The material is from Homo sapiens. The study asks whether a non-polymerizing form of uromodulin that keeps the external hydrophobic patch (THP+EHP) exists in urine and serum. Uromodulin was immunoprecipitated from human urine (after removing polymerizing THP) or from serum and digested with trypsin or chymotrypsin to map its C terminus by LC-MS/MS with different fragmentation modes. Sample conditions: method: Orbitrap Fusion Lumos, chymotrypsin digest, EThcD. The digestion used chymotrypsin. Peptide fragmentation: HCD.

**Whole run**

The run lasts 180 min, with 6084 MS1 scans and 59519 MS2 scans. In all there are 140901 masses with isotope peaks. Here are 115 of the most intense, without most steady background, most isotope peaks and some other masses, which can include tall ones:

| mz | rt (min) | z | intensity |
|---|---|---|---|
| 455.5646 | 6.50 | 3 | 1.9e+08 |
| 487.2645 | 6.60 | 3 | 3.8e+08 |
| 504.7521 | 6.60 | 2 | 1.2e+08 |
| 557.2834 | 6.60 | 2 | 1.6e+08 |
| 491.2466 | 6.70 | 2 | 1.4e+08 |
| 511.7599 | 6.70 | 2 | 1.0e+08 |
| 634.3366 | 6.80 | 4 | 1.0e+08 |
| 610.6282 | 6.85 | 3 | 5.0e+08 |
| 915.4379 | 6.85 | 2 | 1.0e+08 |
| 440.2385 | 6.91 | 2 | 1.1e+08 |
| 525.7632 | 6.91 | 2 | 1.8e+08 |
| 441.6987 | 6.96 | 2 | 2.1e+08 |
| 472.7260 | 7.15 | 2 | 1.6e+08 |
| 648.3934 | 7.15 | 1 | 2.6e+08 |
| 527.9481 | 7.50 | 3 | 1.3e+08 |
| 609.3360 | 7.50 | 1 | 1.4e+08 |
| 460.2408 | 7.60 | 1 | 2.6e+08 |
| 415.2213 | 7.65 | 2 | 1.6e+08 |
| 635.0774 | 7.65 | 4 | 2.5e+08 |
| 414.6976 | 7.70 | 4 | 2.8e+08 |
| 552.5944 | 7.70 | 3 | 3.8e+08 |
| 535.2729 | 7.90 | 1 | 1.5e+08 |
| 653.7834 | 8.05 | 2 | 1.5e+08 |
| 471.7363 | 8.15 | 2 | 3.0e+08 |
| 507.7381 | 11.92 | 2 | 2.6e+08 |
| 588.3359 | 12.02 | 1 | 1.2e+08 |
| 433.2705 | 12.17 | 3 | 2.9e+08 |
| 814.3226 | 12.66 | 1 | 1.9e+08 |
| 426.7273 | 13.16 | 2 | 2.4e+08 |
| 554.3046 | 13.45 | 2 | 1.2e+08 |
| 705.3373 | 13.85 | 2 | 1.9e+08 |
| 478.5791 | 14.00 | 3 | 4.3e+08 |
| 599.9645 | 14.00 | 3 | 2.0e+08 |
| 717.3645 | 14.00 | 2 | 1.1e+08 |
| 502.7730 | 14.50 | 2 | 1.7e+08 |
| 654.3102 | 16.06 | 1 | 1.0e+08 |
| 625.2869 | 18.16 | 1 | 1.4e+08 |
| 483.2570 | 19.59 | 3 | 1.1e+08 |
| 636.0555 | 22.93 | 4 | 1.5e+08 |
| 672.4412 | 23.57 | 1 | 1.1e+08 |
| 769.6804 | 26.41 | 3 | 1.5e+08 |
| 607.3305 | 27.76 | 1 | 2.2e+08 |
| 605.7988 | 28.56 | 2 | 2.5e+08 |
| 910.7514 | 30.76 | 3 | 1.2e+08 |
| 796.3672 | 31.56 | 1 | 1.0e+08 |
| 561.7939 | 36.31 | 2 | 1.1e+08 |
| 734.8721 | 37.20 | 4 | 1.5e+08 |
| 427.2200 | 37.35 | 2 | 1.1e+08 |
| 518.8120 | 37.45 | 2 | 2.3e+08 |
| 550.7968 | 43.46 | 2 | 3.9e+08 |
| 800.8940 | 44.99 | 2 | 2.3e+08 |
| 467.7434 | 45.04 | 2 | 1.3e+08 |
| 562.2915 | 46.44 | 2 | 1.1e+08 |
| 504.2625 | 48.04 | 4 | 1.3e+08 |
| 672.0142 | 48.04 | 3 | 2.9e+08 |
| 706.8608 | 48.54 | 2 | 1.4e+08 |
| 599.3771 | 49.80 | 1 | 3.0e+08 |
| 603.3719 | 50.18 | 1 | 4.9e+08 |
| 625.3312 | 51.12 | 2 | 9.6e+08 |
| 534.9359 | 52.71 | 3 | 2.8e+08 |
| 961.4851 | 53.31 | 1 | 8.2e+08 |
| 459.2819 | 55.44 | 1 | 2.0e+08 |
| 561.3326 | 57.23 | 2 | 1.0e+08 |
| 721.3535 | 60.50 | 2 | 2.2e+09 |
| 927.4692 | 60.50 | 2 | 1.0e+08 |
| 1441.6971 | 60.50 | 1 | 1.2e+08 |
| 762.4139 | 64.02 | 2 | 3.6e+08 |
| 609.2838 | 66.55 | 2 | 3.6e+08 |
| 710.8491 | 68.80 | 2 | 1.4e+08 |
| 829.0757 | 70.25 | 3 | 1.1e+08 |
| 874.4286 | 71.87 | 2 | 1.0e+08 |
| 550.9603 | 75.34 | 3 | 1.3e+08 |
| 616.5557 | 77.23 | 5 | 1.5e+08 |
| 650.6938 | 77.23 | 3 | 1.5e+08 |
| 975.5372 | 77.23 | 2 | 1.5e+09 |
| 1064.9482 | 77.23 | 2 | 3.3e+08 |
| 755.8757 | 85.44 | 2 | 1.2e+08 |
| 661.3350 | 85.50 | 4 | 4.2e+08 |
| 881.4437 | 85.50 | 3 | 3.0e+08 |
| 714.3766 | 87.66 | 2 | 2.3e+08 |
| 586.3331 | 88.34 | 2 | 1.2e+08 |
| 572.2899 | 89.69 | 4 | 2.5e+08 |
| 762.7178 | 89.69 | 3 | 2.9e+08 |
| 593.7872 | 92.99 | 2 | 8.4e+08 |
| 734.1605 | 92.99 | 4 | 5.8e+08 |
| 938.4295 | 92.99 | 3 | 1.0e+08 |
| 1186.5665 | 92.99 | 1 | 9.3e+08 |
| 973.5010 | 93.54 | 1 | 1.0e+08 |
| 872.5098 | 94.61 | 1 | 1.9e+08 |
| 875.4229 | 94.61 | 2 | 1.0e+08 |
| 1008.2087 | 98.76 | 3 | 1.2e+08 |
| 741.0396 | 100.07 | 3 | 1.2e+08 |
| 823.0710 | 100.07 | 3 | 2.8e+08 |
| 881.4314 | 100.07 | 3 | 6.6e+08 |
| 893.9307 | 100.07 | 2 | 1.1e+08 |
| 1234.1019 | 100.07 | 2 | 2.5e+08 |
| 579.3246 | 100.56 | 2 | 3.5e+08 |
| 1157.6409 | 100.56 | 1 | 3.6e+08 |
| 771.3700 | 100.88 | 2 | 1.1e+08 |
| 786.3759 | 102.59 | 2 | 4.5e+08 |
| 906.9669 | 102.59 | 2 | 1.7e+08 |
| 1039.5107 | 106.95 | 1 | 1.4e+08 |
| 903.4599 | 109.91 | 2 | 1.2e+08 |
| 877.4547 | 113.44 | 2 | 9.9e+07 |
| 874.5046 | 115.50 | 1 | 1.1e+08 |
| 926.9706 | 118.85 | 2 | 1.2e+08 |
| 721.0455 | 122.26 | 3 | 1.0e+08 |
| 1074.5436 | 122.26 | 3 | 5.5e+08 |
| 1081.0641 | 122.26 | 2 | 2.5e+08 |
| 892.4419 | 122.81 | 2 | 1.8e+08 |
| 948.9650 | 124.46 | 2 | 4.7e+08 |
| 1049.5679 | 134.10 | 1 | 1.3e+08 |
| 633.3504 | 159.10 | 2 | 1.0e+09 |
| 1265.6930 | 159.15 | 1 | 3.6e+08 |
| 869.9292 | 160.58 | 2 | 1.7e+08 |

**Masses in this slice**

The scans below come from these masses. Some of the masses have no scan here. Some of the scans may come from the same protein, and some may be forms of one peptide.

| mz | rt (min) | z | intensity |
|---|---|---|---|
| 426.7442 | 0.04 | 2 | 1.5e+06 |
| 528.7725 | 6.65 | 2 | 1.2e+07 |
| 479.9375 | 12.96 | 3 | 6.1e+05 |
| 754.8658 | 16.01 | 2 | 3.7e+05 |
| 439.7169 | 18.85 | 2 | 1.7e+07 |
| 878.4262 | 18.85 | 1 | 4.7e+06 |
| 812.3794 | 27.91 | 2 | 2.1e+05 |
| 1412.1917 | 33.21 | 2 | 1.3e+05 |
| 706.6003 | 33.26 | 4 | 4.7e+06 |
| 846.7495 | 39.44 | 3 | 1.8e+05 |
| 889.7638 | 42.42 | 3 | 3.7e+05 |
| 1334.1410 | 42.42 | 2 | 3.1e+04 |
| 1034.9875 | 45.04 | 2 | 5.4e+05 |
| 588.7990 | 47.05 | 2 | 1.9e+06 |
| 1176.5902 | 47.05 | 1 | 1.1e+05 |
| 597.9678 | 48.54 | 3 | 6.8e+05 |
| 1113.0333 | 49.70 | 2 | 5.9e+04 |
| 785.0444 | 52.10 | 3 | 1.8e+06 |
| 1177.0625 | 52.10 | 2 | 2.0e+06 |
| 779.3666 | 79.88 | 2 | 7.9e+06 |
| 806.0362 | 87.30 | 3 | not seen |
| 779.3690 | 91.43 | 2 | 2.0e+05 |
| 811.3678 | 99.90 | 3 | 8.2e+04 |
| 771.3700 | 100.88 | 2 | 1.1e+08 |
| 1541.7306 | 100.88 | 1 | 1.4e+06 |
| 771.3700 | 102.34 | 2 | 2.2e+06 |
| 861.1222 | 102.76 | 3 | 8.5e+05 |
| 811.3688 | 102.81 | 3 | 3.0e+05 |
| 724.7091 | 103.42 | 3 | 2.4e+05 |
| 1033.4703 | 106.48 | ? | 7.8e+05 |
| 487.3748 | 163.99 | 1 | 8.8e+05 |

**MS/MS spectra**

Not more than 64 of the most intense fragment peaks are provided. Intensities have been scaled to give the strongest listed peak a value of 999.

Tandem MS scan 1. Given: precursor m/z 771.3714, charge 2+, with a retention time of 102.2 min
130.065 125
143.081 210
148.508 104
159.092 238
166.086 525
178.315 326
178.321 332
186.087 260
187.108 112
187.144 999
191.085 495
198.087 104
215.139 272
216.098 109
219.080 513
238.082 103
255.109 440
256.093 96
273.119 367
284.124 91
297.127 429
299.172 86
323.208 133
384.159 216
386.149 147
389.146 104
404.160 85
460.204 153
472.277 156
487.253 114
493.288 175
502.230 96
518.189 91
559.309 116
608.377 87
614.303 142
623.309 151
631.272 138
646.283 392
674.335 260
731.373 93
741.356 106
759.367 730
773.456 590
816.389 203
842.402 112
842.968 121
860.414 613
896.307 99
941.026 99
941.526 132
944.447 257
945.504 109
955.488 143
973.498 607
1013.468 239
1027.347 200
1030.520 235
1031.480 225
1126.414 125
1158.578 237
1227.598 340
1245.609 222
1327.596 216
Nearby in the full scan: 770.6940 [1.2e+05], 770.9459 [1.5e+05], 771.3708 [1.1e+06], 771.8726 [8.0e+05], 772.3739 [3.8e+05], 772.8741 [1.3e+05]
Leading candidate: TIKESDWLGQSMF
Probability: 99%
Source protein: Immunoglobulin heavy constant mu (IGHM, P01871)
Fragment matches: y1 = 166.09, y2 = 297.13, y3 = 384.16, y11 = 1327.60, b2 = 215.14, b4 = 472.28, b5 = 559.31, b6 = 674.34, b7 = 860.41, b8 = 973.50, b8 2+ = 487.25, b9 = 1030.52, b10 = 1158.58, b11 = 1245.61, b11 2+ = 623.31, b7-H2O = 842.40, b8-H2O = 955.49, b11-H2O = 1227.60, b11-H2O 2+ = 614.30, a2 = 187.14, a8 = 945.50, int GQ = 186.09, int SM-CO = 191.09, int QS-H2O = 198.09, int QS = 216.10, int SM = 219.08, int GQS-H2O = 255.11, int GQS = 273.12, int LGQ = 299.17, int SDW = 389.15, int GQSM = 404.16, int KESD = 460.20, int SDWL = 502.23, int ESDW = 518.19, immonium W = 159.09

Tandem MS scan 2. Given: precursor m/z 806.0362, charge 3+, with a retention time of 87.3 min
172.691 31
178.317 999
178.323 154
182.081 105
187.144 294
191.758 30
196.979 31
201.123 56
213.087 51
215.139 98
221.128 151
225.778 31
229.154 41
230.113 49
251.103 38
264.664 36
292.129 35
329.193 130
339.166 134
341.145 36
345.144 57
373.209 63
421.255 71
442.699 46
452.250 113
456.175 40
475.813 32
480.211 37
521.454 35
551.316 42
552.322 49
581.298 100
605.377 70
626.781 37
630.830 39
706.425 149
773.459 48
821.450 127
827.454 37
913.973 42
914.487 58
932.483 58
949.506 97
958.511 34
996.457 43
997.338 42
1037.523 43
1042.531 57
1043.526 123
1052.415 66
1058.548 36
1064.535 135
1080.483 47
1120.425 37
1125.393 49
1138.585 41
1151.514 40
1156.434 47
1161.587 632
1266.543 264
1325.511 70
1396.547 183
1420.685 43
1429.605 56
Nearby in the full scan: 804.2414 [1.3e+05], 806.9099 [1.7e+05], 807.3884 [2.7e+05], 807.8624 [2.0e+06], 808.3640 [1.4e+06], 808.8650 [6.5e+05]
Leading candidate: TFQQN[Deamidated]ASSMC[Carbamidomethyl]VPDQDTAIRVF
Probability: 65%
Next best: TFQQ[Deamidated]NASSMC[Carbamidomethyl]VPDQDTAIRVF - 15%; TFQ[Deamidated]QNASSMC[Carbamidomethyl]VPDQDTAIRVF - 10%
Source protein: Immunoglobulin heavy constant mu (IGHM, P01871) (or a close relative)
Fragment matches (first sequence): y3 = 421.26, y5 = 605.38, y6 = 706.43, y7 = 821.45, y8 = 949.51, y9 = 1064.54, y10 = 1161.59, y10 2+ = 581.30, y11 2+ = 630.83, y12 = 1420.69, b10 = 1156.43, y8-NH3 = 932.48, a2 = 221.13, int PDQ = 341.15, int PDQD = 456.18

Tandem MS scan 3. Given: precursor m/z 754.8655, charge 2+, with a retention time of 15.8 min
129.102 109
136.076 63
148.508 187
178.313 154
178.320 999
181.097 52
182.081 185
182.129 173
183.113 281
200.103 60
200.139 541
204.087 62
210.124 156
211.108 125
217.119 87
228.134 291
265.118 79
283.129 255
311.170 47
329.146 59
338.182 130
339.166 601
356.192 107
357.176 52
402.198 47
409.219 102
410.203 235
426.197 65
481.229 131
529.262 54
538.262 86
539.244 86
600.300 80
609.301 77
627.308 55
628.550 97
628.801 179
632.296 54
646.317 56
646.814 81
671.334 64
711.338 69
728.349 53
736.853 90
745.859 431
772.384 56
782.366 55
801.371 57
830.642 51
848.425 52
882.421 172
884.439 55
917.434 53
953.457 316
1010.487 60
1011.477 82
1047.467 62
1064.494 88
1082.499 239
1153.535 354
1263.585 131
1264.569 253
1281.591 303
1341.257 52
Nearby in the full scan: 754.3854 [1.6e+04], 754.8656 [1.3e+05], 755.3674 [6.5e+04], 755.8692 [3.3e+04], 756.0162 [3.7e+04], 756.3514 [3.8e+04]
Leading candidate: QVQAEAKESGPTTY
Probability: 99%
Source protein: Immunoglobulin heavy constant mu (IGHM, P01871) (or a close relative)
Fragment matches: y1 = 182.08, y2 = 283.13, y4 = 481.23, y8 = 882.42, y9 = 953.46, y10 = 1082.50, y11 = 1153.54, y12 = 1281.59, b2 = 228.13, b3 = 356.19, b6 = 627.31, b8 = 884.44, y2-H2O = 265.12, y10-H2O = 1064.49, y12-H2O = 1263.59, y12-NH3 = 1264.57, y12-H2O 2+ = 632.30, b2-H2O = 210.12, b2-NH3 = 211.11, b3-H2O = 338.18, b3-NH3 = 339.17, b4-H2O = 409.22, b4-NH3 = 410.20, b5-H2O = 538.26, b5-NH3 = 539.24, b6-H2O = 609.30, b10-H2O = 1010.49, b10-NH3 = 1011.48, a2 = 200.14, precursor-H2O 2+ = 745.86, int QA = 200.10, int QAE = 329.15, int GPTT = 357.18, int KESG = 402.20, immonium Y = 136.08

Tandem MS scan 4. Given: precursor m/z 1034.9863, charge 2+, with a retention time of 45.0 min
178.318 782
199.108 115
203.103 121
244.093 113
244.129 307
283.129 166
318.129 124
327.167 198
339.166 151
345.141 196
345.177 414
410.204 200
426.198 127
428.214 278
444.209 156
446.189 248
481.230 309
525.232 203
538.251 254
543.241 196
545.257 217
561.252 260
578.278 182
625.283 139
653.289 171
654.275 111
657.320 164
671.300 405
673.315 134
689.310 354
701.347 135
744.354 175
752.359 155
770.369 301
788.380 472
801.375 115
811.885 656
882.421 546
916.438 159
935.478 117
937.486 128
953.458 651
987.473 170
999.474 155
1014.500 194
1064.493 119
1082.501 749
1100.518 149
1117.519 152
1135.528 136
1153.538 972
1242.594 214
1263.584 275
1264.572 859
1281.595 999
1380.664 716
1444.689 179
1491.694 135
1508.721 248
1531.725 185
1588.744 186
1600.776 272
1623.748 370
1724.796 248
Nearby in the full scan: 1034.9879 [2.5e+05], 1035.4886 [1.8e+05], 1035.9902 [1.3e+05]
Compared with scan 3, the neutral mass is about 560.24 Da heavier. Recurring here: scan 3's y2, y4, y8, y9, y10, y11 and y12. Moved by the same mass: scan 3's b2 to 788.38 (b8 here), b3 to 916.44 (b9 here), b8 to 1444.69 (b14 here).
Leading candidate: SGVTTDQVQAEAKESGPTTY
Probability: 99%
Source protein: Immunoglobulin heavy constant mu (IGHM, P01871) (or a close relative)
Fragment matches: y2 = 283.13, y4 = 481.23, y5 = 538.25, y6 = 625.28, y8 = 882.42, y9 = 953.46, y10 = 1082.50, y11 = 1153.54, y12 = 1281.60, y13 = 1380.66, y14 = 1508.72, y15 = 1623.75, y16 = 1724.80, b3 = 244.13, b4 = 345.18, b6 = 561.25, b7 = 689.31, b8 = 788.38, b9 = 916.44, b10 = 987.47, b14 = 1444.69, b15 = 1531.73, b16 = 1588.74, y10-H2O = 1064.49, y11-H2O = 1135.53, y12-H2O = 1263.58, y12-NH3 = 1264.57, y14-NH3 = 1491.69, b4-H2O = 327.17, b5-H2O = 428.21, b6-H2O = 543.24, b7-H2O = 671.30, b8-H2O = 770.37, int PT = 199.11, int TT = 203.10, int DQ = 244.09, int TTD = 318.13, int TDQ = 345.14, int TDQV = 444.21, int TTDQ = 446.19

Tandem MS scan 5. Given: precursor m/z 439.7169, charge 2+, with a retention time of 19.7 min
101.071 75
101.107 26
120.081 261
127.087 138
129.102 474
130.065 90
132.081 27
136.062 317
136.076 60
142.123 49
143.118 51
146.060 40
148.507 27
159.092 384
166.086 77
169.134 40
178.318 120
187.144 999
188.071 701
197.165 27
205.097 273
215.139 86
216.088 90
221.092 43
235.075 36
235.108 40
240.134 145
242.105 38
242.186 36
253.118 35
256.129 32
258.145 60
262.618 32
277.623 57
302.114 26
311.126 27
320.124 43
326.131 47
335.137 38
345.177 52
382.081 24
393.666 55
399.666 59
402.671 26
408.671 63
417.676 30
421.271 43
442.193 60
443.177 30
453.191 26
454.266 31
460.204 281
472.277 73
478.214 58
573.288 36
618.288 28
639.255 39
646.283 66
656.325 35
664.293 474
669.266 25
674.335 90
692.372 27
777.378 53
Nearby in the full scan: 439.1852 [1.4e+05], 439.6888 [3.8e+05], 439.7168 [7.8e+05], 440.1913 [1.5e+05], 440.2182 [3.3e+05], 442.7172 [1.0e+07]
Relative to scan 1, the neutral mass is about 663.31 Da lighter. Shared peaks include scan 1's b2, b4 and b6. Moved by the same mass: that scan's y11 to 664.29 (y5 here).
Leading candidate: TIKESDW
Probability: 99%
Source protein: Immunoglobulin heavy constant mu (IGHM, P01871) (or a close relative)
Fragment matches: y1 = 205.10, y2 = 320.12, y5 = 664.29, y6 = 777.38, b2 = 215.14, b4 = 472.28, b6 = 674.34, y2-H2O = 302.11, y5-H2O = 646.28, b4-H2O = 454.27, b6-H2O = 656.33, a2 = 187.14, int KES = 345.18, int KESD = 460.20, immonium K = 101.11, immonium W = 159.09

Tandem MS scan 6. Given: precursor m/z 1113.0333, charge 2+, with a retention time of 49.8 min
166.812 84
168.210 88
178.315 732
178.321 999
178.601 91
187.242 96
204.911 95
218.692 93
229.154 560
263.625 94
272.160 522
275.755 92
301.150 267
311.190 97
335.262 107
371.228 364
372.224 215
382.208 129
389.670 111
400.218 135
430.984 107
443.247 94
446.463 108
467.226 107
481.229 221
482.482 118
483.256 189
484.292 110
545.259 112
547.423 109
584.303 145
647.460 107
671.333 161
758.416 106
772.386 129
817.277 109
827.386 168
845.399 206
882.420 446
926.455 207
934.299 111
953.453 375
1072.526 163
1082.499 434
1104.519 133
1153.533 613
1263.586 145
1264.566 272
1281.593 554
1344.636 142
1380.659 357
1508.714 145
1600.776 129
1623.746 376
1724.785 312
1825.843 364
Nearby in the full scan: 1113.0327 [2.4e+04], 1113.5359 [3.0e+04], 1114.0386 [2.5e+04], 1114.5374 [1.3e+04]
Compared with scan 4, this peptide measures about 156.09 Da heavier. Recurring here: scan 4's y9, y10, y11, y12, y13, y14, y15 and y16. Moved by the same mass: that scan's b3 to 400.22 (b5 here), b7 to 845.40 (b9 here), b9 to 1072.53 (b11 here), b14 to 1600.78 (b16 here).
Leading candidate: VGSGVTTDQVQAEAKESGPTTY
Probability: 99%
Source protein: Immunoglobulin heavy constant mu (IGHM, P01871) (or a close relative)
Fragment matches: y4 = 481.23, y8 = 882.42, y9 = 953.45, y10 = 1082.50, y11 = 1153.53, y12 = 1281.59, y13 = 1380.66, y14 = 1508.71, y15 = 1623.75, y16 = 1724.79, y17 = 1825.84, b4 = 301.15, b5 = 400.22, b9 = 845.40, b11 = 1072.53, b16 = 1600.78, y12-H2O = 1263.59, y12-NH3 = 1264.57, b5-H2O = 382.21, b6-H2O = 483.26, b7-H2O = 584.30, b9-H2O = 827.39, b10-H2O = 926.46, a5 = 372.22, precursor-NH3 2+ = 1104.52

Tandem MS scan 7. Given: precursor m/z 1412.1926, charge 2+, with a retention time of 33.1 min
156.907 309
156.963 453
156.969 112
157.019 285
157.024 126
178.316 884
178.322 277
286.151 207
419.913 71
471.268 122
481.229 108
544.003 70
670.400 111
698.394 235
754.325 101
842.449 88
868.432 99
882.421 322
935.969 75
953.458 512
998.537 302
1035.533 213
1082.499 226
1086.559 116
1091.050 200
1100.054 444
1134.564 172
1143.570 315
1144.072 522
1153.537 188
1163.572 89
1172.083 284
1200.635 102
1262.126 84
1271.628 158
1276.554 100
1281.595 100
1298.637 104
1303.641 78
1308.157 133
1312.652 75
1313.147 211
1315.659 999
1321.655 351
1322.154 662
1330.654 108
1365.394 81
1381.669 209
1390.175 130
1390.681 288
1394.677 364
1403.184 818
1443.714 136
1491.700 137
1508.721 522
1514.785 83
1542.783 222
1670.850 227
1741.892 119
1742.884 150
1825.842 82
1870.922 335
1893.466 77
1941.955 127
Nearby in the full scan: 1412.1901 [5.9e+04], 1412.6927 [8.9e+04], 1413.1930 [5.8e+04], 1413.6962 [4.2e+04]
Against scan 6, the neutral mass is about 598.32 Da heavier. Shared peaks include scan 6's y4, y8, y9, y10, y11, y12, y14 and y17. Shifted by that mass: that scan's b5 to 998.54 (b10 here), b9 to 1443.71 (b14 here), b11 to 1670.85 (b16 here).
Leading candidate: REGKQVGSGVTTDQVQAEAKESGPTTY
Probability: 99%
Source protein: Immunoglobulin heavy constant mu (IGHM, P01871) (or a close relative)
Fragment matches: y4 = 481.23, y7 = 754.33, y8 = 882.42, y9 = 953.46, y10 = 1082.50, y11 = 1153.54, y12 = 1281.60, y14 = 1508.72, y17 = 1825.84, b2 = 286.15, b4 = 471.27, b6 = 698.39, b8 = 842.45, b10 = 998.54, b12 = 1200.64, b13 = 1315.66, b14 = 1443.71, b15 = 1542.78, b16 = 1670.85, b17 = 1741.89, b18 = 1870.92, b18 2+ = 935.97, b19 = 1941.96, b20 2+ = 1035.53, b21 2+ = 1100.05, b22 2+ = 1143.57, b23 2+ = 1172.08, b26 2+ = 1321.66, y14-NH3 = 1491.70, b13-NH3 = 1298.64, b21-H2O 2+ = 1091.05, b22-H2O 2+ = 1134.56, b23-NH3 2+ = 1163.57, b25-H2O 2+ = 1262.13, b26-H2O 2+ = 1312.65, b26-NH3 2+ = 1313.15, a6 = 670.40, a15 = 1514.79, precursor-H2O 2+ = 1403.18, b22 2+ M+1 = 1144.07, b26 2+ M+1 = 1322.15, b17 M+1 = 1742.88

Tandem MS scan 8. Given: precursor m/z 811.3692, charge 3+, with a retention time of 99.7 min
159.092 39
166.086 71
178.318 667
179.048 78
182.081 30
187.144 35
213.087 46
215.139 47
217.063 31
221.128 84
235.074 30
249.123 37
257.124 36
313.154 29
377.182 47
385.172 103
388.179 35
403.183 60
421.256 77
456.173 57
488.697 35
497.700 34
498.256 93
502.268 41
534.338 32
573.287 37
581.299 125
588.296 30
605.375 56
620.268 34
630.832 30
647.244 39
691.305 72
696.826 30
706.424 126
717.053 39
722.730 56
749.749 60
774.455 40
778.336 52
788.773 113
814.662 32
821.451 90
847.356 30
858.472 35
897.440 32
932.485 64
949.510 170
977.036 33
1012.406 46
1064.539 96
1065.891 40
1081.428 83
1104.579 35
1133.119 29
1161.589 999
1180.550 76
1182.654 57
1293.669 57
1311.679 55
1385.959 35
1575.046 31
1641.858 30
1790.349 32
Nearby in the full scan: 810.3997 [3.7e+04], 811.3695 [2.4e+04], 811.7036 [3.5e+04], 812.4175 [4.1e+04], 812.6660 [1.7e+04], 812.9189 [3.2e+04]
Leading candidate: TFQQN[Deamidated]ASSM[Oxidation]C[Carbamidomethyl]VPDQDTAIRVF
Probability: 65%
Next best: TFQQ[Deamidated]NASSM[Oxidation]C[Carbamidomethyl]VPDQDTAIRVF - 35%
Too few site-determining ions to place the modification firmly.
Source protein: Immunoglobulin heavy constant mu (IGHM, P01871) (or a close relative)
Fragment matches (first sequence): y1 = 166.09, y3 = 421.26, y4 = 534.34, y5 = 605.38, y6 = 706.42, y7 = 821.45, y8 = 949.51, y9 = 1064.54, y10 = 1161.59, y10 2+ = 581.30, y11 2+ = 630.83, b2 = 249.12, b3 = 377.18, b5 = 620.27, b6 = 691.31, b7 = 778.34, b9 = 1012.41, y8-NH3 = 932.49, b8-H2O = 847.36, a2 = 221.13, int PD = 213.09, int SM[Oxidation]-H2O = 217.06, int SM[Oxidation] = 235.07, int QQ = 257.12, int PDQD = 456.17

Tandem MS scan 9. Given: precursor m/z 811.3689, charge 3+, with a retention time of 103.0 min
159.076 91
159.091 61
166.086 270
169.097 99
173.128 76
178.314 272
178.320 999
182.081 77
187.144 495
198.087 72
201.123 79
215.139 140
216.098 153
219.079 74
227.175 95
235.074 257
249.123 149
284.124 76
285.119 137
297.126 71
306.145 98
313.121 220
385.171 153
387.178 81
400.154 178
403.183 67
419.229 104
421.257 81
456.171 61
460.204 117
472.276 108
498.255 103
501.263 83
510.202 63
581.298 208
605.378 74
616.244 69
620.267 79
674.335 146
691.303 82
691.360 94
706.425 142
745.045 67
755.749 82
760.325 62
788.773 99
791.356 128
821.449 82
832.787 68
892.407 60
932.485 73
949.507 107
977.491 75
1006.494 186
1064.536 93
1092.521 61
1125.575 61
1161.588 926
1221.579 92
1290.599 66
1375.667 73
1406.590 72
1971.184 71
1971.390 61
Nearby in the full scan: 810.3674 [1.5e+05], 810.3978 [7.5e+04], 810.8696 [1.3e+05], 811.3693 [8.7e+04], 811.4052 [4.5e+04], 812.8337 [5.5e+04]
Leading candidate: TFQQN[Deamidated]ASSM[Oxidation]C[Carbamidomethyl]VPDQDTAIRVF
Probability: 40%
Next best: TFQQ[Deamidated]NASSM[Oxidation]C[Carbamidomethyl]VPDQDTAIRVF - 30%; TFQ[Deamidated]QNASSM[Oxidation]C[Carbamidomethyl]VPDQDTAIRVF - 25%
Too few site-determining ions to place the modification firmly.
Source protein: Immunoglobulin heavy constant mu (IGHM, P01871) (or a close relative)
Fragment matches (first sequence): y1 = 166.09, y3 = 421.26, y5 = 605.38, y6 = 706.43, y7 = 821.45, y8 = 949.51, y9 = 1064.54, y10 = 1161.59, y10 2+ = 581.30, b2 = 249.12, b5 = 620.27, b6 = 691.30, y8-NH3 = 932.49, b7-H2O = 760.33, int PDQD = 456.17

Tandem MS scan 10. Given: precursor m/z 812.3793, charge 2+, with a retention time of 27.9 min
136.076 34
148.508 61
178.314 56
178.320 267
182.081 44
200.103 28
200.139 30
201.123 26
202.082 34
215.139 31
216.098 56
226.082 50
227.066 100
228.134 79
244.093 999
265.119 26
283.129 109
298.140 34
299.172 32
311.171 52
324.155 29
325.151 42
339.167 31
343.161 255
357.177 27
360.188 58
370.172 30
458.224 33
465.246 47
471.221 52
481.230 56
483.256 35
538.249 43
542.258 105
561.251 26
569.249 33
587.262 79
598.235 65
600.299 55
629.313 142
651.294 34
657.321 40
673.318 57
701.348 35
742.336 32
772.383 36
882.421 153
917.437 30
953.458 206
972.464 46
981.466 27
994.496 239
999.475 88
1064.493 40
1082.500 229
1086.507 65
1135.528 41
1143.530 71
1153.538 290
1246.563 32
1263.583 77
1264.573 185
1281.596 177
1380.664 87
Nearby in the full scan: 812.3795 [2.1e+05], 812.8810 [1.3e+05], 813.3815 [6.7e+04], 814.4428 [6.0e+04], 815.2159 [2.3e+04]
Against scan 3, this peptide measures about 115.03 Da heavier. Shared peaks include that scan's y1, y2, y4, y8, y9, y10, y11 and y12. Shifted by that mass: scan 3's b2 to 343.16 (b3 here), b3 to 471.22 (b4 here), b6 to 742.34 (b7 here), b8 to 999.48 (b9 here).
Leading candidate: DQVQAEAKESGPTTY
Probability: 99%
Source protein: Immunoglobulin heavy constant mu (IGHM, P01871) (or a close relative)
Fragment matches: y1 = 182.08, y2 = 283.13, y4 = 481.23, y5 = 538.25, y8 = 882.42, y9 = 953.46, y10 = 1082.50, y11 = 1153.54, y12 = 1281.60, y13 = 1380.66, b2 = 244.09, b3 = 343.16, b4 = 471.22, b5 = 542.26, b7 = 742.34, b9 = 999.48, b10 = 1086.51, b11 = 1143.53, y2-H2O = 265.12, y10-H2O = 1064.49, y11-H2O = 1135.53, y12-H2O = 1263.58, y12-NH3 = 1264.57, b2-H2O = 226.08, b2-NH3 = 227.07, b3-H2O = 325.15, b9-H2O = 981.47, a2 = 216.10, int QA = 200.10, int AK = 200.14, int QV = 228.13, int VQA = 299.17, int GPTT = 357.18, int EAKE = 458.22, immonium Y = 136.08

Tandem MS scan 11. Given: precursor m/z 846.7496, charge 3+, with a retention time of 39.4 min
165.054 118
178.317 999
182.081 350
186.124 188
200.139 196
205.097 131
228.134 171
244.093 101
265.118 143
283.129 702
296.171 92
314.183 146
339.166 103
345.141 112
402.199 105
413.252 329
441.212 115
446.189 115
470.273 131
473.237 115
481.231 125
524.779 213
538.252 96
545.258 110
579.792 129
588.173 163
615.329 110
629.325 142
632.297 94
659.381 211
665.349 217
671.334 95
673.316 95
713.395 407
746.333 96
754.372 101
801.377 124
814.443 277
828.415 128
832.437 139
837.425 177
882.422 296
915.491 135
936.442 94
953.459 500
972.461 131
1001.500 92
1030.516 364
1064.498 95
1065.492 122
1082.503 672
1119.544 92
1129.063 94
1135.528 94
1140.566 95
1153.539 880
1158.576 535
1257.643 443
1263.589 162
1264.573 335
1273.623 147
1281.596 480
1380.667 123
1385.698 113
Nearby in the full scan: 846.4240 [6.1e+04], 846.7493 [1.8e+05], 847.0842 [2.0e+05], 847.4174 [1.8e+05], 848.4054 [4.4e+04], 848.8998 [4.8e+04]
Against scan 7, the neutral mass is about 285.14 Da lighter. Recurring here: that scan's y4, y8, y9, y10, y11 and y12. Moved by the same mass: that scan's b4 to 186.12 (b2 here), b6 to 413.25 (b4 here), b10 to 713.40 (b8 here), b12 to 915.49 (b10 here), b13 to 1030.52 (b11 here).
Leading candidate: GKQVGSGVTTDQVQAEAKESGPTTY
Probability: 99%
Source protein: Immunoglobulin heavy constant mu (IGHM, P01871) (or a close relative)
Fragment matches: y1 = 182.08, y2 = 283.13, y4 = 481.23, y5 = 538.25, y8 = 882.42, y9 = 953.46, y10 = 1082.50, y11 = 1153.54, y12 = 1281.60, y13 = 1380.67, b2 = 186.12, b3 = 314.18, b4 = 413.25, b5 = 470.27, b8 = 713.40, b9 = 814.44, b10 = 915.49, b11 = 1030.52, b12 = 1158.58, b12 2+ = 579.79, b13 = 1257.64, b13 2+ = 629.33, b14 = 1385.70, y2-H2O = 265.12, y10-H2O = 1064.50, y11-H2O = 1135.53, y12-H2O = 1263.59, y12-NH3 = 1264.57, y12-H2O 2+ = 632.30, b3-H2O = 296.17, b12-H2O = 1140.57, int AK = 200.14, int QV = 228.13, int DQ = 244.09, int TDQ = 345.14, int KESG = 402.20, int TTDQ = 446.19, y10-H2O M+1 = 1065.49

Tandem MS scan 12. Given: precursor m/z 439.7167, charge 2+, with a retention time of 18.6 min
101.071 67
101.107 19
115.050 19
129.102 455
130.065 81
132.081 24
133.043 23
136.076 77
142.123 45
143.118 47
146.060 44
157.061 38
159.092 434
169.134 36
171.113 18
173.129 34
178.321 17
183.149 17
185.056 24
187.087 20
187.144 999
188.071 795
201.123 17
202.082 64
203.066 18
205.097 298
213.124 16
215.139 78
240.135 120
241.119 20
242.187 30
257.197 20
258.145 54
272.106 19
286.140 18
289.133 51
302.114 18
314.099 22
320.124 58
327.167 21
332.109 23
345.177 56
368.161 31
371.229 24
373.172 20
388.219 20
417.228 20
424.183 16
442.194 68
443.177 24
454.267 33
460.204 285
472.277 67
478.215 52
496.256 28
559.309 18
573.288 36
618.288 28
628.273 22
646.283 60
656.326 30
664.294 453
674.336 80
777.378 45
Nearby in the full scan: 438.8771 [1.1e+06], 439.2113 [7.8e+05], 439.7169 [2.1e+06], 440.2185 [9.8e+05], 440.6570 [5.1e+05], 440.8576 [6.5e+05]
Same precursor as scan 5. The peaks in common include that scan's b2, b4, b6, y1, y2, y5 and y6.
Leading candidate: TIKESDW
Probability: 99%
Source protein: Immunoglobulin heavy constant mu (IGHM, P01871) (or a close relative)
Fragment matches: y1 = 205.10, y2 = 320.12, y5 = 664.29, y6 = 777.38, b2 = 215.14, b4 = 472.28, b5 = 559.31, b6 = 674.34, y1-H2O = 187.09, y2-H2O = 302.11, y5-H2O = 646.28, b4-H2O = 454.27, b6-H2O = 656.33, a2 = 187.14, int SD-H2O = 185.06, int SD = 203.07, int KE-H2O = 240.14, int IK = 242.19, int KE = 258.15, int ESD-H2O = 314.10, int KES-H2O = 327.17, int ESD = 332.11, int KES = 345.18, int IKE = 371.23, int KESD = 460.20, immonium K = 101.11, immonium W = 159.09

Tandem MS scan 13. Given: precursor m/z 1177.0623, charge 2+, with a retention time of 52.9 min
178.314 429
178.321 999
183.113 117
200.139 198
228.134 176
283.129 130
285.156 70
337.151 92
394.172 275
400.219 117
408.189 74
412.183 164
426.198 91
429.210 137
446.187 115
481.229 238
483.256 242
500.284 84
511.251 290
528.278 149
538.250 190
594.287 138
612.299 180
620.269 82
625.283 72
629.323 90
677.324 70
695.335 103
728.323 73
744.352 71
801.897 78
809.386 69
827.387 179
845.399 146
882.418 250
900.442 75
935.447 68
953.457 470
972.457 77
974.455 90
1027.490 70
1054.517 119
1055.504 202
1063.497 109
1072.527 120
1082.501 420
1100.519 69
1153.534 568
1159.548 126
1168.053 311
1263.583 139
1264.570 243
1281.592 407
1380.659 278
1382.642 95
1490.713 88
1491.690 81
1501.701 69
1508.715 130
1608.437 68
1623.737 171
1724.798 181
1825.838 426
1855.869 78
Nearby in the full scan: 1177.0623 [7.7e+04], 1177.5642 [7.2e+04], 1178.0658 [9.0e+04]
Relative to scan 6, the neutral mass is about 128.06 Da heavier. The peaks in common include scan 6's y10, y11, y12, y13, y14, y15, y16 and y17. Shifted by that mass: scan 6's b4 to 429.21 (b5 here), b5 to 528.28 (b6 here).
Leading candidate: QVGSGVTTDQVQAEAKESGPTTY
Probability: 99%
Source protein: Immunoglobulin heavy constant mu (IGHM, P01871) (or a close relative)
Fragment matches: y2 = 283.13, y4 = 481.23, y5 = 538.25, y6 = 625.28, y8 = 882.42, y9 = 953.46, y10 = 1082.50, y11 = 1153.53, y12 = 1281.59, y13 = 1380.66, y14 = 1508.72, y15 = 1623.74, y16 = 1724.80, y17 = 1825.84, y21 2+ = 1063.50, b2 = 228.13, b3 = 285.16, b5 = 429.21, b6 = 528.28, b7 = 629.32, b9 = 845.40, b11 = 1072.53, y9-H2O = 935.45, y12-H2O = 1263.58, y12-NH3 = 1264.57, y14-H2O = 1490.71, y14-NH3 = 1491.69, b5-NH3 = 412.18, b6-NH3 = 511.25, b7-NH3 = 612.30, b9-H2O = 827.39, b11-H2O = 1054.52, b11-NH3 = 1055.50, b14-H2O = 1382.64, b19-NH3 = 1855.87, b21-NH3 2+ = 1027.49, a2 = 200.14, a6 = 500.28, precursor-H2O 2+ = 1168.05, int AEAK = 400.22, int TTDQ = 446.19

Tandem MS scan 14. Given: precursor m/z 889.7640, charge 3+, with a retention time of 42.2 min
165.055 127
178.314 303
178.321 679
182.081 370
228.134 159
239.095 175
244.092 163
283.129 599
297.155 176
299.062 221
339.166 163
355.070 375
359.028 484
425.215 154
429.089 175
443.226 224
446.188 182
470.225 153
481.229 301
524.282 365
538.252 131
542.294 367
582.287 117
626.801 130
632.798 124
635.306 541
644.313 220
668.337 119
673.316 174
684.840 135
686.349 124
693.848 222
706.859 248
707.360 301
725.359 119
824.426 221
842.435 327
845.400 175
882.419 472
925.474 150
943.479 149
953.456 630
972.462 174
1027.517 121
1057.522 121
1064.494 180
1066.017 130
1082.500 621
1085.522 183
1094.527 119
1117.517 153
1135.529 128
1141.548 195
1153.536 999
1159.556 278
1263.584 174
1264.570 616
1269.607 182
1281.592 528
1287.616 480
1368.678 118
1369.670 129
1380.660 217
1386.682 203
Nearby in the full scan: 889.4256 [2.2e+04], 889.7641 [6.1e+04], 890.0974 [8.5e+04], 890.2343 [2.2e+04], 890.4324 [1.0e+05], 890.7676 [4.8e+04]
Relative to scan 11, the neutral mass is about 129.04 Da heavier. Shared peaks include scan 11's y4, y5, y8, y9, y10, y11, y12 and y13. Moved by the same mass: scan 11's b3 to 443.23 (b4 here), b4 to 542.29 (b5 here), b8 to 842.44 (b9 here), b9 to 943.48 (b10 here), b11 to 1159.56 (b12 here).
Leading candidate: EGKQVGSGVTTDQVQAEAKESGPTTY
Probability: 99%
Source protein: Immunoglobulin heavy constant mu (IGHM, P01871) (or a close relative)
Fragment matches: y1 = 182.08, y2 = 283.13, y4 = 481.23, y5 = 538.25, y8 = 882.42, y9 = 953.46, y10 = 1082.50, y11 = 1153.54, y12 = 1281.59, y13 = 1380.66, y25 2+ = 1269.61, b4 = 443.23, b5 = 542.29, b7 = 686.35, b9 = 842.44, b10 = 943.48, b12 = 1159.56, b13 = 1287.62, b13 2+ = 644.31, b14 = 1386.68, b14 2+ = 693.85, y10-H2O = 1064.49, y11-H2O = 1135.53, y12-H2O = 1263.58, y12-NH3 = 1264.57, b3-H2O = 297.16, b4-H2O = 425.22, b5-H2O = 524.28, b6-NH3 = 582.29, b7-H2O = 668.34, b8-H2O = 725.36, b9-H2O = 824.43, b10-H2O = 925.47, b12-H2O = 1141.55, b13-H2O 2+ = 635.31, b14-H2O = 1368.68, b14-NH3 = 1369.67, b14-H2O 2+ = 684.84, b22-NH3 2+ = 1085.52, int QV = 228.13, int DQ = 244.09, int TTDQ = 446.19

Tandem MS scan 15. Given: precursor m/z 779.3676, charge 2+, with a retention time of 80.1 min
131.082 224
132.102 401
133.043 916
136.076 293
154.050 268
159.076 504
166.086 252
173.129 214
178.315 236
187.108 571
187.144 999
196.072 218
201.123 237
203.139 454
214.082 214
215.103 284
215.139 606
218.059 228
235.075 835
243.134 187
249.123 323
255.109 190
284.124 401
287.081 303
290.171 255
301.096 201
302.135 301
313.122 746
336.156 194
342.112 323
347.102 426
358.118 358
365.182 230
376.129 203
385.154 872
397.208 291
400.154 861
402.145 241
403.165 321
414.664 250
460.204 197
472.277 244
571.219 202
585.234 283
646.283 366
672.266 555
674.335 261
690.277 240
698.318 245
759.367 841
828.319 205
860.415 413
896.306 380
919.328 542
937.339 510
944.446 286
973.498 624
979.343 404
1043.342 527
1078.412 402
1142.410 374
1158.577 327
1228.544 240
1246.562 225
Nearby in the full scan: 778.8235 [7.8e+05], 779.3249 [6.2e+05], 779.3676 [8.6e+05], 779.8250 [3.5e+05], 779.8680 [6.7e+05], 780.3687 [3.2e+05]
Compared with scan 1, the neutral mass is about 15.99 Da heavier. Shared peaks include scan 1's b2, b4, b6, b7, b8, b10 and y1. Moved by the same mass: that scan's y2 to 313.12, y3 to 400.15.
Leading candidate: TIKESDWLGQSM[Oxidation]F
Probability: 99%
Source protein: Immunoglobulin heavy constant mu (IGHM, P01871)
Fragment matches: y1 = 166.09, y2 = 313.12, y3 = 400.15, y5 = 585.23, y6 = 698.32, b2 = 215.14, b4 = 472.28, b6 = 674.34, b7 = 860.42, b8 = 973.50, b10 = 1158.58, y2-CH4SO = 249.12, y3-CH4SO = 336.16, a2 = 187.14, int KESD = 460.20

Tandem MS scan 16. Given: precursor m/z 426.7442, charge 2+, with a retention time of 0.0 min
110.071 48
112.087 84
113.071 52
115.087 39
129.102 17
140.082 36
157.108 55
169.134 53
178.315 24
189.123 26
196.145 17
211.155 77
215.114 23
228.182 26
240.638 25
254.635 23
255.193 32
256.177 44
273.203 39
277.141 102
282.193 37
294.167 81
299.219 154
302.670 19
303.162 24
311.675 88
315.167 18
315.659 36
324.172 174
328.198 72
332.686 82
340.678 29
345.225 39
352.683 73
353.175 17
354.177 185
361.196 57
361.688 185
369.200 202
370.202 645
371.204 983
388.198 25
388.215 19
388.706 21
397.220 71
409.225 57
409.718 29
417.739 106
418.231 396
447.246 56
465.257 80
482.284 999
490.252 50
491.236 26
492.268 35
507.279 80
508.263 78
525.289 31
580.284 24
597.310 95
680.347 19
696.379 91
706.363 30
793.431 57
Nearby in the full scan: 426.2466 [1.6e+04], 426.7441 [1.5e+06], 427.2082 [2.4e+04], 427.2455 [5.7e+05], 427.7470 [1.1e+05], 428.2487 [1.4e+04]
Leading candidate: RVDHRGL
Probability: 50%
Next best: RVDHRGI - 50%
Mass alone cannot separate the I and L versions.
Source protein: Immunoglobulin heavy constant mu (IGHM, P01871) (or a close relative)
Fragment matches (first sequence): y2 = 189.12, y3 = 345.23, y4 = 482.28, y5 = 597.31, y6 = 696.38, b2 = 256.18, b3 = 371.20, b4 = 508.26, b4 2+ = 254.64, b5 2+ = 332.69, b6 2+ = 361.20, y3-NH3 = 328.20, y4-NH3 = 465.26, y5-NH3 = 580.28, b3-NH3 = 354.18, b4-H2O = 490.25, b4-NH3 = 491.24, b5-NH3 2+ = 324.17, b6-NH3 2+ = 352.68, a2 = 228.18, precursor-H2O 2+ = 417.74, precursor-NH3 2+ = 418.23, int HR = 294.17, immonium H = 110.07, immonium R-NH3 = 112.09

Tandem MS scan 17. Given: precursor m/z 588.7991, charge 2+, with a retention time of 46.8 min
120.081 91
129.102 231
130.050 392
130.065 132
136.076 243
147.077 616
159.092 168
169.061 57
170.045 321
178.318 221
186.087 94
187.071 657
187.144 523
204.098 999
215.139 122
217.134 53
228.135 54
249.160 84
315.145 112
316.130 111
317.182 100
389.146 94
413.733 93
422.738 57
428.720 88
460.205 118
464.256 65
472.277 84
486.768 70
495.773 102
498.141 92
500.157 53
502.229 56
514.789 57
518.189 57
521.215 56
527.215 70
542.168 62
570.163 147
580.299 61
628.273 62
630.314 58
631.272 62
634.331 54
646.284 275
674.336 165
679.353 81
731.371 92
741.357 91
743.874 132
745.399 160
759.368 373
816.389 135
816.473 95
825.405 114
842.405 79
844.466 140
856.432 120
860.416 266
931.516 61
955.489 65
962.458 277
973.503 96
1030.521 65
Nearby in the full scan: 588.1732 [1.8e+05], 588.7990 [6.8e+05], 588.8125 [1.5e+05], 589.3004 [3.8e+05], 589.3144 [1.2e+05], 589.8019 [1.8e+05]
Against scan 5, the neutral mass is about 298.16 Da heavier. Shared peaks include that scan's b2, b4 and b6. Shifted by that mass: scan 5's y5 to 962.46 (y8 here).
Leading candidate: TIKESDWLGQ
Probability: 99%
Source protein: Immunoglobulin heavy constant mu (IGHM, P01871)
Fragment matches: y1 = 147.08, y2 = 204.10, y3 = 317.18, y8 = 962.46, b2 = 215.14, b4 = 472.28, b6 = 674.34, b7 = 860.42, b8 = 973.50, b9 = 1030.52, y1-NH3 = 130.05, y2-H2O = 186.09, y2-NH3 = 187.07, b7-H2O = 842.41, b8-H2O = 955.49, a2 = 187.14, int SDW = 389.15, int KESD = 460.21, int SDWL = 502.23, int ESDW = 518.19, immonium W = 159.09

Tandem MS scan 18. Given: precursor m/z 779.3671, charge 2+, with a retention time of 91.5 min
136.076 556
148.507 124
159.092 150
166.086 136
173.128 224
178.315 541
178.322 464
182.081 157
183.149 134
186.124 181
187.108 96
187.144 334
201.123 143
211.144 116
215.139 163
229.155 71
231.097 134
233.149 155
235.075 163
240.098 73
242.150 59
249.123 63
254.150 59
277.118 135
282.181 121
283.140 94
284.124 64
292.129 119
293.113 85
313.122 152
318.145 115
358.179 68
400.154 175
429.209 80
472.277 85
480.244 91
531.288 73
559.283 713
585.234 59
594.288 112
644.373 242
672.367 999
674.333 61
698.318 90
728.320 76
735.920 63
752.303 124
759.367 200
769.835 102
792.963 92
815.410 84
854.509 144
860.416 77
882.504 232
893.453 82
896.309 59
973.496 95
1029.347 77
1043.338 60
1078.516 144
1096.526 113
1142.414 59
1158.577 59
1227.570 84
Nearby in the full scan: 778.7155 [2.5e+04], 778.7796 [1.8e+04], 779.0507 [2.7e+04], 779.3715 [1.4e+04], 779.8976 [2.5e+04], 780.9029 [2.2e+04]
The same precursor as scan 15, but 11 min later. The peaks in common include scan 15's b7, b8, b10, y1, y2, y3, y5 and y6.
Leading candidate: TIKESDWLGQSM[Oxidation]F
Probability: 99%
Source protein: Immunoglobulin heavy constant mu (IGHM, P01871)
Fragment matches: y1 = 166.09, y2 = 313.12, y3 = 400.15, y5 = 585.23, y6 = 698.32, b2 = 215.14, b4 = 472.28, b6 = 674.33, b7 = 860.42, b8 = 973.50, b10 = 1158.58, y2-CH4SO = 249.12, a2 = 187.14, immonium W = 159.09

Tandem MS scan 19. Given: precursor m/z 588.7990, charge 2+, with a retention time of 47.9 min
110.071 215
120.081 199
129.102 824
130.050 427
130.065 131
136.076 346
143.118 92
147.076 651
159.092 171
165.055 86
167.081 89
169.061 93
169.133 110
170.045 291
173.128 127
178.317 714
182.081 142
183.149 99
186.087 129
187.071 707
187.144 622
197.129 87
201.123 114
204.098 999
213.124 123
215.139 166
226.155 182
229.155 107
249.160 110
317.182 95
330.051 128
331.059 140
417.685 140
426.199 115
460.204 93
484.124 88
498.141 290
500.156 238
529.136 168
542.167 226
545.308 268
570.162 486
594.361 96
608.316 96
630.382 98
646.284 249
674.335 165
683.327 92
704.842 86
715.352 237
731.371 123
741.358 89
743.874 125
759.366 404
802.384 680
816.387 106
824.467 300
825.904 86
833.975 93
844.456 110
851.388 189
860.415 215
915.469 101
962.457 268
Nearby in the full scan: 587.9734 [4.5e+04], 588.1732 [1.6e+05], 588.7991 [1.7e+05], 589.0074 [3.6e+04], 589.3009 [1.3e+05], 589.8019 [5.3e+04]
The same precursor as scan 17. The peaks in common include scan 17's b2, b6, b7, y1, y2, y3 and y8.
Leading candidate: TIKESDWLGQ
Probability: 99%
Source protein: Immunoglobulin heavy constant mu (IGHM, P01871)
Fragment matches: y1 = 147.08, y2 = 204.10, y3 = 317.18, y8 = 962.46, b2 = 215.14, b6 = 674.34, b7 = 860.42, y1-NH3 = 130.05, y2-H2O = 186.09, y2-NH3 = 187.07, b2-H2O = 197.13, a2 = 187.14, int KESD = 460.20, immonium W = 159.09

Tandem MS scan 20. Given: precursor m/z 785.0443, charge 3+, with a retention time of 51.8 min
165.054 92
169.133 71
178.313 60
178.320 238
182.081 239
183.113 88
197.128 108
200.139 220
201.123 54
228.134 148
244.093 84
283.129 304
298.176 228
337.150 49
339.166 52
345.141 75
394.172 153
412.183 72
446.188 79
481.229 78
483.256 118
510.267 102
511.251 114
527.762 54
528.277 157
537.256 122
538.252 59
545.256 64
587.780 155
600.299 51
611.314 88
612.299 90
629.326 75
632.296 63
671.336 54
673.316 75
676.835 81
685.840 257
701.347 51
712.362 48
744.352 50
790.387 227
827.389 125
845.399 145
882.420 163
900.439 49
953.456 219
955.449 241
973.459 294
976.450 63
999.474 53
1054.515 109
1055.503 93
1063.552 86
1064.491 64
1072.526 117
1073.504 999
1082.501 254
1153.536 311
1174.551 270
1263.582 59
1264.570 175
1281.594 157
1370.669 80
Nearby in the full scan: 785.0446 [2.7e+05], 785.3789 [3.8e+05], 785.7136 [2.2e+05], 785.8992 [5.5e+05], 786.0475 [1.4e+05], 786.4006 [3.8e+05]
The same neutral mass as scan 13, in a different charge state. The peaks in common include that scan's y2, y4, y5, y8, y9, y10, y11 and y12.
Leading candidate: QVGSGVTTDQVQAEAKESGPTTY
Probability: 99%
Source protein: Immunoglobulin heavy constant mu (IGHM, P01871) (or a close relative)
Fragment matches: y1 = 182.08, y2 = 283.13, y4 = 481.23, y5 = 538.25, y8 = 882.42, y9 = 953.46, y10 = 1082.50, y11 = 1153.54, y12 = 1281.59, b2 = 228.13, b6 = 528.28, b7 = 629.33, b9 = 845.40, b10 = 973.46, b11 = 1072.53, y10-H2O = 1064.49, y12-H2O = 1263.58, y12-NH3 = 1264.57, y12-H2O 2+ = 632.30, b5-NH3 = 412.18, b6-H2O = 510.27, b6-NH3 = 511.25, b7-H2O = 611.31, b7-NH3 = 612.30, b8-H2O = 712.36, b9-H2O = 827.39, b10-H2O = 955.45, b11-H2O = 1054.52, b11-NH3 = 1055.50, a2 = 200.14, int VT-H2O = 183.11, int VT = 201.12, int DQ = 244.09, int TDQ = 345.14, int TTDQ = 446.19

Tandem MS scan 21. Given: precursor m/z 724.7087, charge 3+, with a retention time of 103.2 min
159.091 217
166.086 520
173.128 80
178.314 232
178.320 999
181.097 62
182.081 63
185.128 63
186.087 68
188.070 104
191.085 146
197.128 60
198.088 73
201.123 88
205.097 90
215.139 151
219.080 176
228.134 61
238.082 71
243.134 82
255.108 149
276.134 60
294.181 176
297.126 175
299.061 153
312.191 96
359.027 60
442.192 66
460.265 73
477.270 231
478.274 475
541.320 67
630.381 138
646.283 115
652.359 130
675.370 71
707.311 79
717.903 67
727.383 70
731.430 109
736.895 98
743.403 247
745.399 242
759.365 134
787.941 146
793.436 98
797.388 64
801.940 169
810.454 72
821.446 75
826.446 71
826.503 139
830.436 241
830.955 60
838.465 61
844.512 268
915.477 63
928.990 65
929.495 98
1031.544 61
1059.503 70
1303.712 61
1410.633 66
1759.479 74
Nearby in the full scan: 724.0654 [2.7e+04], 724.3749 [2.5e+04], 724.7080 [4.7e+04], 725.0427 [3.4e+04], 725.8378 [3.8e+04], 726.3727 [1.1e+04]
Leading candidate: KVTSTLTIKESDWLGQSMF picked at isotope +1
Probability: 95%
Source protein: Immunoglobulin heavy constant mu (IGHM, P01871)
Fragment matches: y1 = 166.09, y2 = 297.13, b6 = 630.38, b7 = 731.43, b8 = 844.51, b12 = 1303.71, b12 2+ = 652.36, b13 2+ = 745.40, b14 2+ = 801.94, b3-NH3 = 312.19, b8-H2O = 826.50, b15-H2O 2+ = 821.45, b17-H2O 2+ = 928.99, immonium W = 159.09, b17-H2O 2+ M+1 = 929.50

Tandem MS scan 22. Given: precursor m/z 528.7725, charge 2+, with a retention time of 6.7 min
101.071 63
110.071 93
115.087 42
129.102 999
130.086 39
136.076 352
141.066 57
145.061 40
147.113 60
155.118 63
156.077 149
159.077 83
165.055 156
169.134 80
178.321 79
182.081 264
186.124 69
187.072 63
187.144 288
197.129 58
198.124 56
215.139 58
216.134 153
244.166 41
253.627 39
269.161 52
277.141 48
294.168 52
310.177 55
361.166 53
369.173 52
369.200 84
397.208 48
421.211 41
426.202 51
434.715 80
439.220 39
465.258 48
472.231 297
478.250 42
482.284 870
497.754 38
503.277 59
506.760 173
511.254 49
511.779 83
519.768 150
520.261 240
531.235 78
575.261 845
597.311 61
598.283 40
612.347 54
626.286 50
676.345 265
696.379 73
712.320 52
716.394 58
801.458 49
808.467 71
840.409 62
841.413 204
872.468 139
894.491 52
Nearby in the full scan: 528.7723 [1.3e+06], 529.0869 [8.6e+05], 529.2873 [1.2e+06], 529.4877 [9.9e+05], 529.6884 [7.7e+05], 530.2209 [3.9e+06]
Leading candidate: TCRVDHRGL
Probability: 50%
Next best: TCRVDHRGI - 50%
Mass alone cannot separate the I and L versions.
Source protein: Immunoglobulin heavy constant mu (IGHM, P01871) (or a close relative)
Fragment matches (first sequence): y4 = 482.28, y5 = 597.31, y6 = 696.38, y8 2+ = 478.25, b3 = 361.17, b5 = 575.26, b6 = 712.32, b7 2+ = 434.72, y4-NH3 = 465.26, b7-NH3 2+ = 426.20, precursor-H2O 2+ = 519.77, precursor-NH3 2+ = 520.26, immonium H = 110.07

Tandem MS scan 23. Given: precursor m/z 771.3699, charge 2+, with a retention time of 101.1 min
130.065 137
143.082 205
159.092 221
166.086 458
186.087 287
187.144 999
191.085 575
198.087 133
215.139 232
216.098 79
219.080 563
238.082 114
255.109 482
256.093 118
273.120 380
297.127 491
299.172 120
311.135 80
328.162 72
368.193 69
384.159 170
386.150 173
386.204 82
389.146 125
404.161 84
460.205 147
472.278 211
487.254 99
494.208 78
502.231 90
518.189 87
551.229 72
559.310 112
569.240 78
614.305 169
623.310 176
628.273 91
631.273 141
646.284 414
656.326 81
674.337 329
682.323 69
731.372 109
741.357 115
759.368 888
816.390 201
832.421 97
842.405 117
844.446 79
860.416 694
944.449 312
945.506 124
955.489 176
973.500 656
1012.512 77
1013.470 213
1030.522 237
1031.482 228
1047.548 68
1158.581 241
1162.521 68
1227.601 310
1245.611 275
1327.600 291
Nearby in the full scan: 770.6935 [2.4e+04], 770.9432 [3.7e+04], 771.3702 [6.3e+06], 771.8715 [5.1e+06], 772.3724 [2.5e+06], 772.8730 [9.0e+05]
The same precursor as scan 1. The peaks in common include scan 1's b9, b10, b11, b11 2+, y1, y2, y3 and y11.
Leading candidate: TIKESDWLGQSMF
Probability: 99%
Source protein: Immunoglobulin heavy constant mu (IGHM, P01871)
Fragment matches: y1 = 166.09, y2 = 297.13, y3 = 384.16, y5 = 569.24, y6 = 682.32, y11 = 1327.60, b2 = 215.14, b4 = 472.28, b5 = 559.31, b6 = 674.34, b7 = 860.42, b8 = 973.50, b8 2+ = 487.25, b9 = 1030.52, b10 = 1158.58, b11 = 1245.61, b11 2+ = 623.31, y4-H2O = 494.21, y5-H2O = 551.23, b6-H2O = 656.33, b7-H2O = 842.41, b8-H2O = 955.49, b9-H2O = 1012.51, b11-H2O = 1227.60, b11-H2O 2+ = 614.31, a2 = 187.14, a7 = 832.42, a8 = 945.51, int GQ = 186.09, int SM-CO = 191.09, int QS-H2O = 198.09, int QS = 216.10, int SM = 219.08, int GQS-H2O = 255.11, int GQS = 273.12, int LGQ = 299.17, int LGQS = 386.20, int SDW = 389.15, int GQSM = 404.16, int KESD = 460.21, int SDWL = 502.23, int ESDW = 518.19, immonium W = 159.09

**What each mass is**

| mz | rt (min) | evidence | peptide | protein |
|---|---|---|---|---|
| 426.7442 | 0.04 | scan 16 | RVDHRGL (I or L uncertain) | IGHM (or a close relative) |
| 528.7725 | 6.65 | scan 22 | TCRVDHRGL (I or L uncertain) | IGHM (or a close relative) |
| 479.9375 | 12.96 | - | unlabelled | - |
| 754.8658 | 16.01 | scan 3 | QVQAEAKESGPTTY | IGHM (or a close relative) |
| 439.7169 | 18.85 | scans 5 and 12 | TIKESDW | IGHM (or a close relative) |
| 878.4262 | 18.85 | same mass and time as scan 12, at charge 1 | TIKESDW | IGHM (or a close relative) |
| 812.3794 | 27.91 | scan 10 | DQVQAEAKESGPTTY | IGHM (or a close relative) |
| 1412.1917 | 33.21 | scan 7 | REGKQVGSGVTTDQVQAEAKESGPTTY | IGHM (or a close relative) |
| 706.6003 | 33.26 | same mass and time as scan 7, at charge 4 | REGKQVGSGVTTDQVQAEAKESGPTTY | IGHM (or a close relative) |
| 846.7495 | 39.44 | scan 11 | GKQVGSGVTTDQVQAEAKESGPTTY | IGHM (or a close relative) |
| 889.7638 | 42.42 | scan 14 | EGKQVGSGVTTDQVQAEAKESGPTTY | IGHM (or a close relative) |
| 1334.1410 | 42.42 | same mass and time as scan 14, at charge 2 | EGKQVGSGVTTDQVQAEAKESGPTTY | IGHM (or a close relative) |
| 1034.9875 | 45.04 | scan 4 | SGVTTDQVQAEAKESGPTTY | IGHM (or a close relative) |
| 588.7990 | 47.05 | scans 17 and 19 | TIKESDWLGQ | IGHM |
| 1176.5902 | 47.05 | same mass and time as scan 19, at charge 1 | TIKESDWLGQ | IGHM |
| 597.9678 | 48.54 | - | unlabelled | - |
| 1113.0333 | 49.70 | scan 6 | VGSGVTTDQVQAEAKESGPTTY | IGHM (or a close relative) |
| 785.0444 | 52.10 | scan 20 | QVGSGVTTDQVQAEAKESGPTTY | IGHM (or a close relative) |
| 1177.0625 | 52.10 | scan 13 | QVGSGVTTDQVQAEAKESGPTTY | IGHM (or a close relative) |
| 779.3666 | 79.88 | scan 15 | TIKESDWLGQSM[Oxidation]F | IGHM |
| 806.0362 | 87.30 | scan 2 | TFQQN[Deamidated]ASSMC[Carbamidomethyl]VPDQDTAIRVF (uncertain) | IGHM (or a close relative) |
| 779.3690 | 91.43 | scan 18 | TIKESDWLGQSM[Oxidation]F | IGHM |
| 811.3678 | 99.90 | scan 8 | TFQQN[Deamidated]ASSM[Oxidation]C[Carbamidomethyl]VPDQDTAIRVF (site uncertain) | IGHM (or a close relative) |
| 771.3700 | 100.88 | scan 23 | TIKESDWLGQSMF | IGHM |
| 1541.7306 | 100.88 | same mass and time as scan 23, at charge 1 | TIKESDWLGQSMF | IGHM |
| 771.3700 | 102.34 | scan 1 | TIKESDWLGQSMF | IGHM |
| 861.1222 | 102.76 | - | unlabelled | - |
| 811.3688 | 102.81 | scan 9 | TFQQN[Deamidated]ASSM[Oxidation]C[Carbamidomethyl]VPDQDTAIRVF (site uncertain) | IGHM (or a close relative) |
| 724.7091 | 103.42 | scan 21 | KVTSTLTIKESDWLGQSMF picked at isotope +1 | IGHM |
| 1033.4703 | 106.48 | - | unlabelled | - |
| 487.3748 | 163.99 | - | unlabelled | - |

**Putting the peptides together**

- Scans 1, 2, 3, 4, 5, 6, 7, 8, 9, 10, 11, 12, 13, 14, 15, 16, 17, 18, 19, 20, 21, 22 and 23: 15 peptides of Immunoglobulin heavy constant mu (IGHM, P01871). These scans cover residues 150-225 of its 474 residues. 12 of the peptides could also come from a close relative.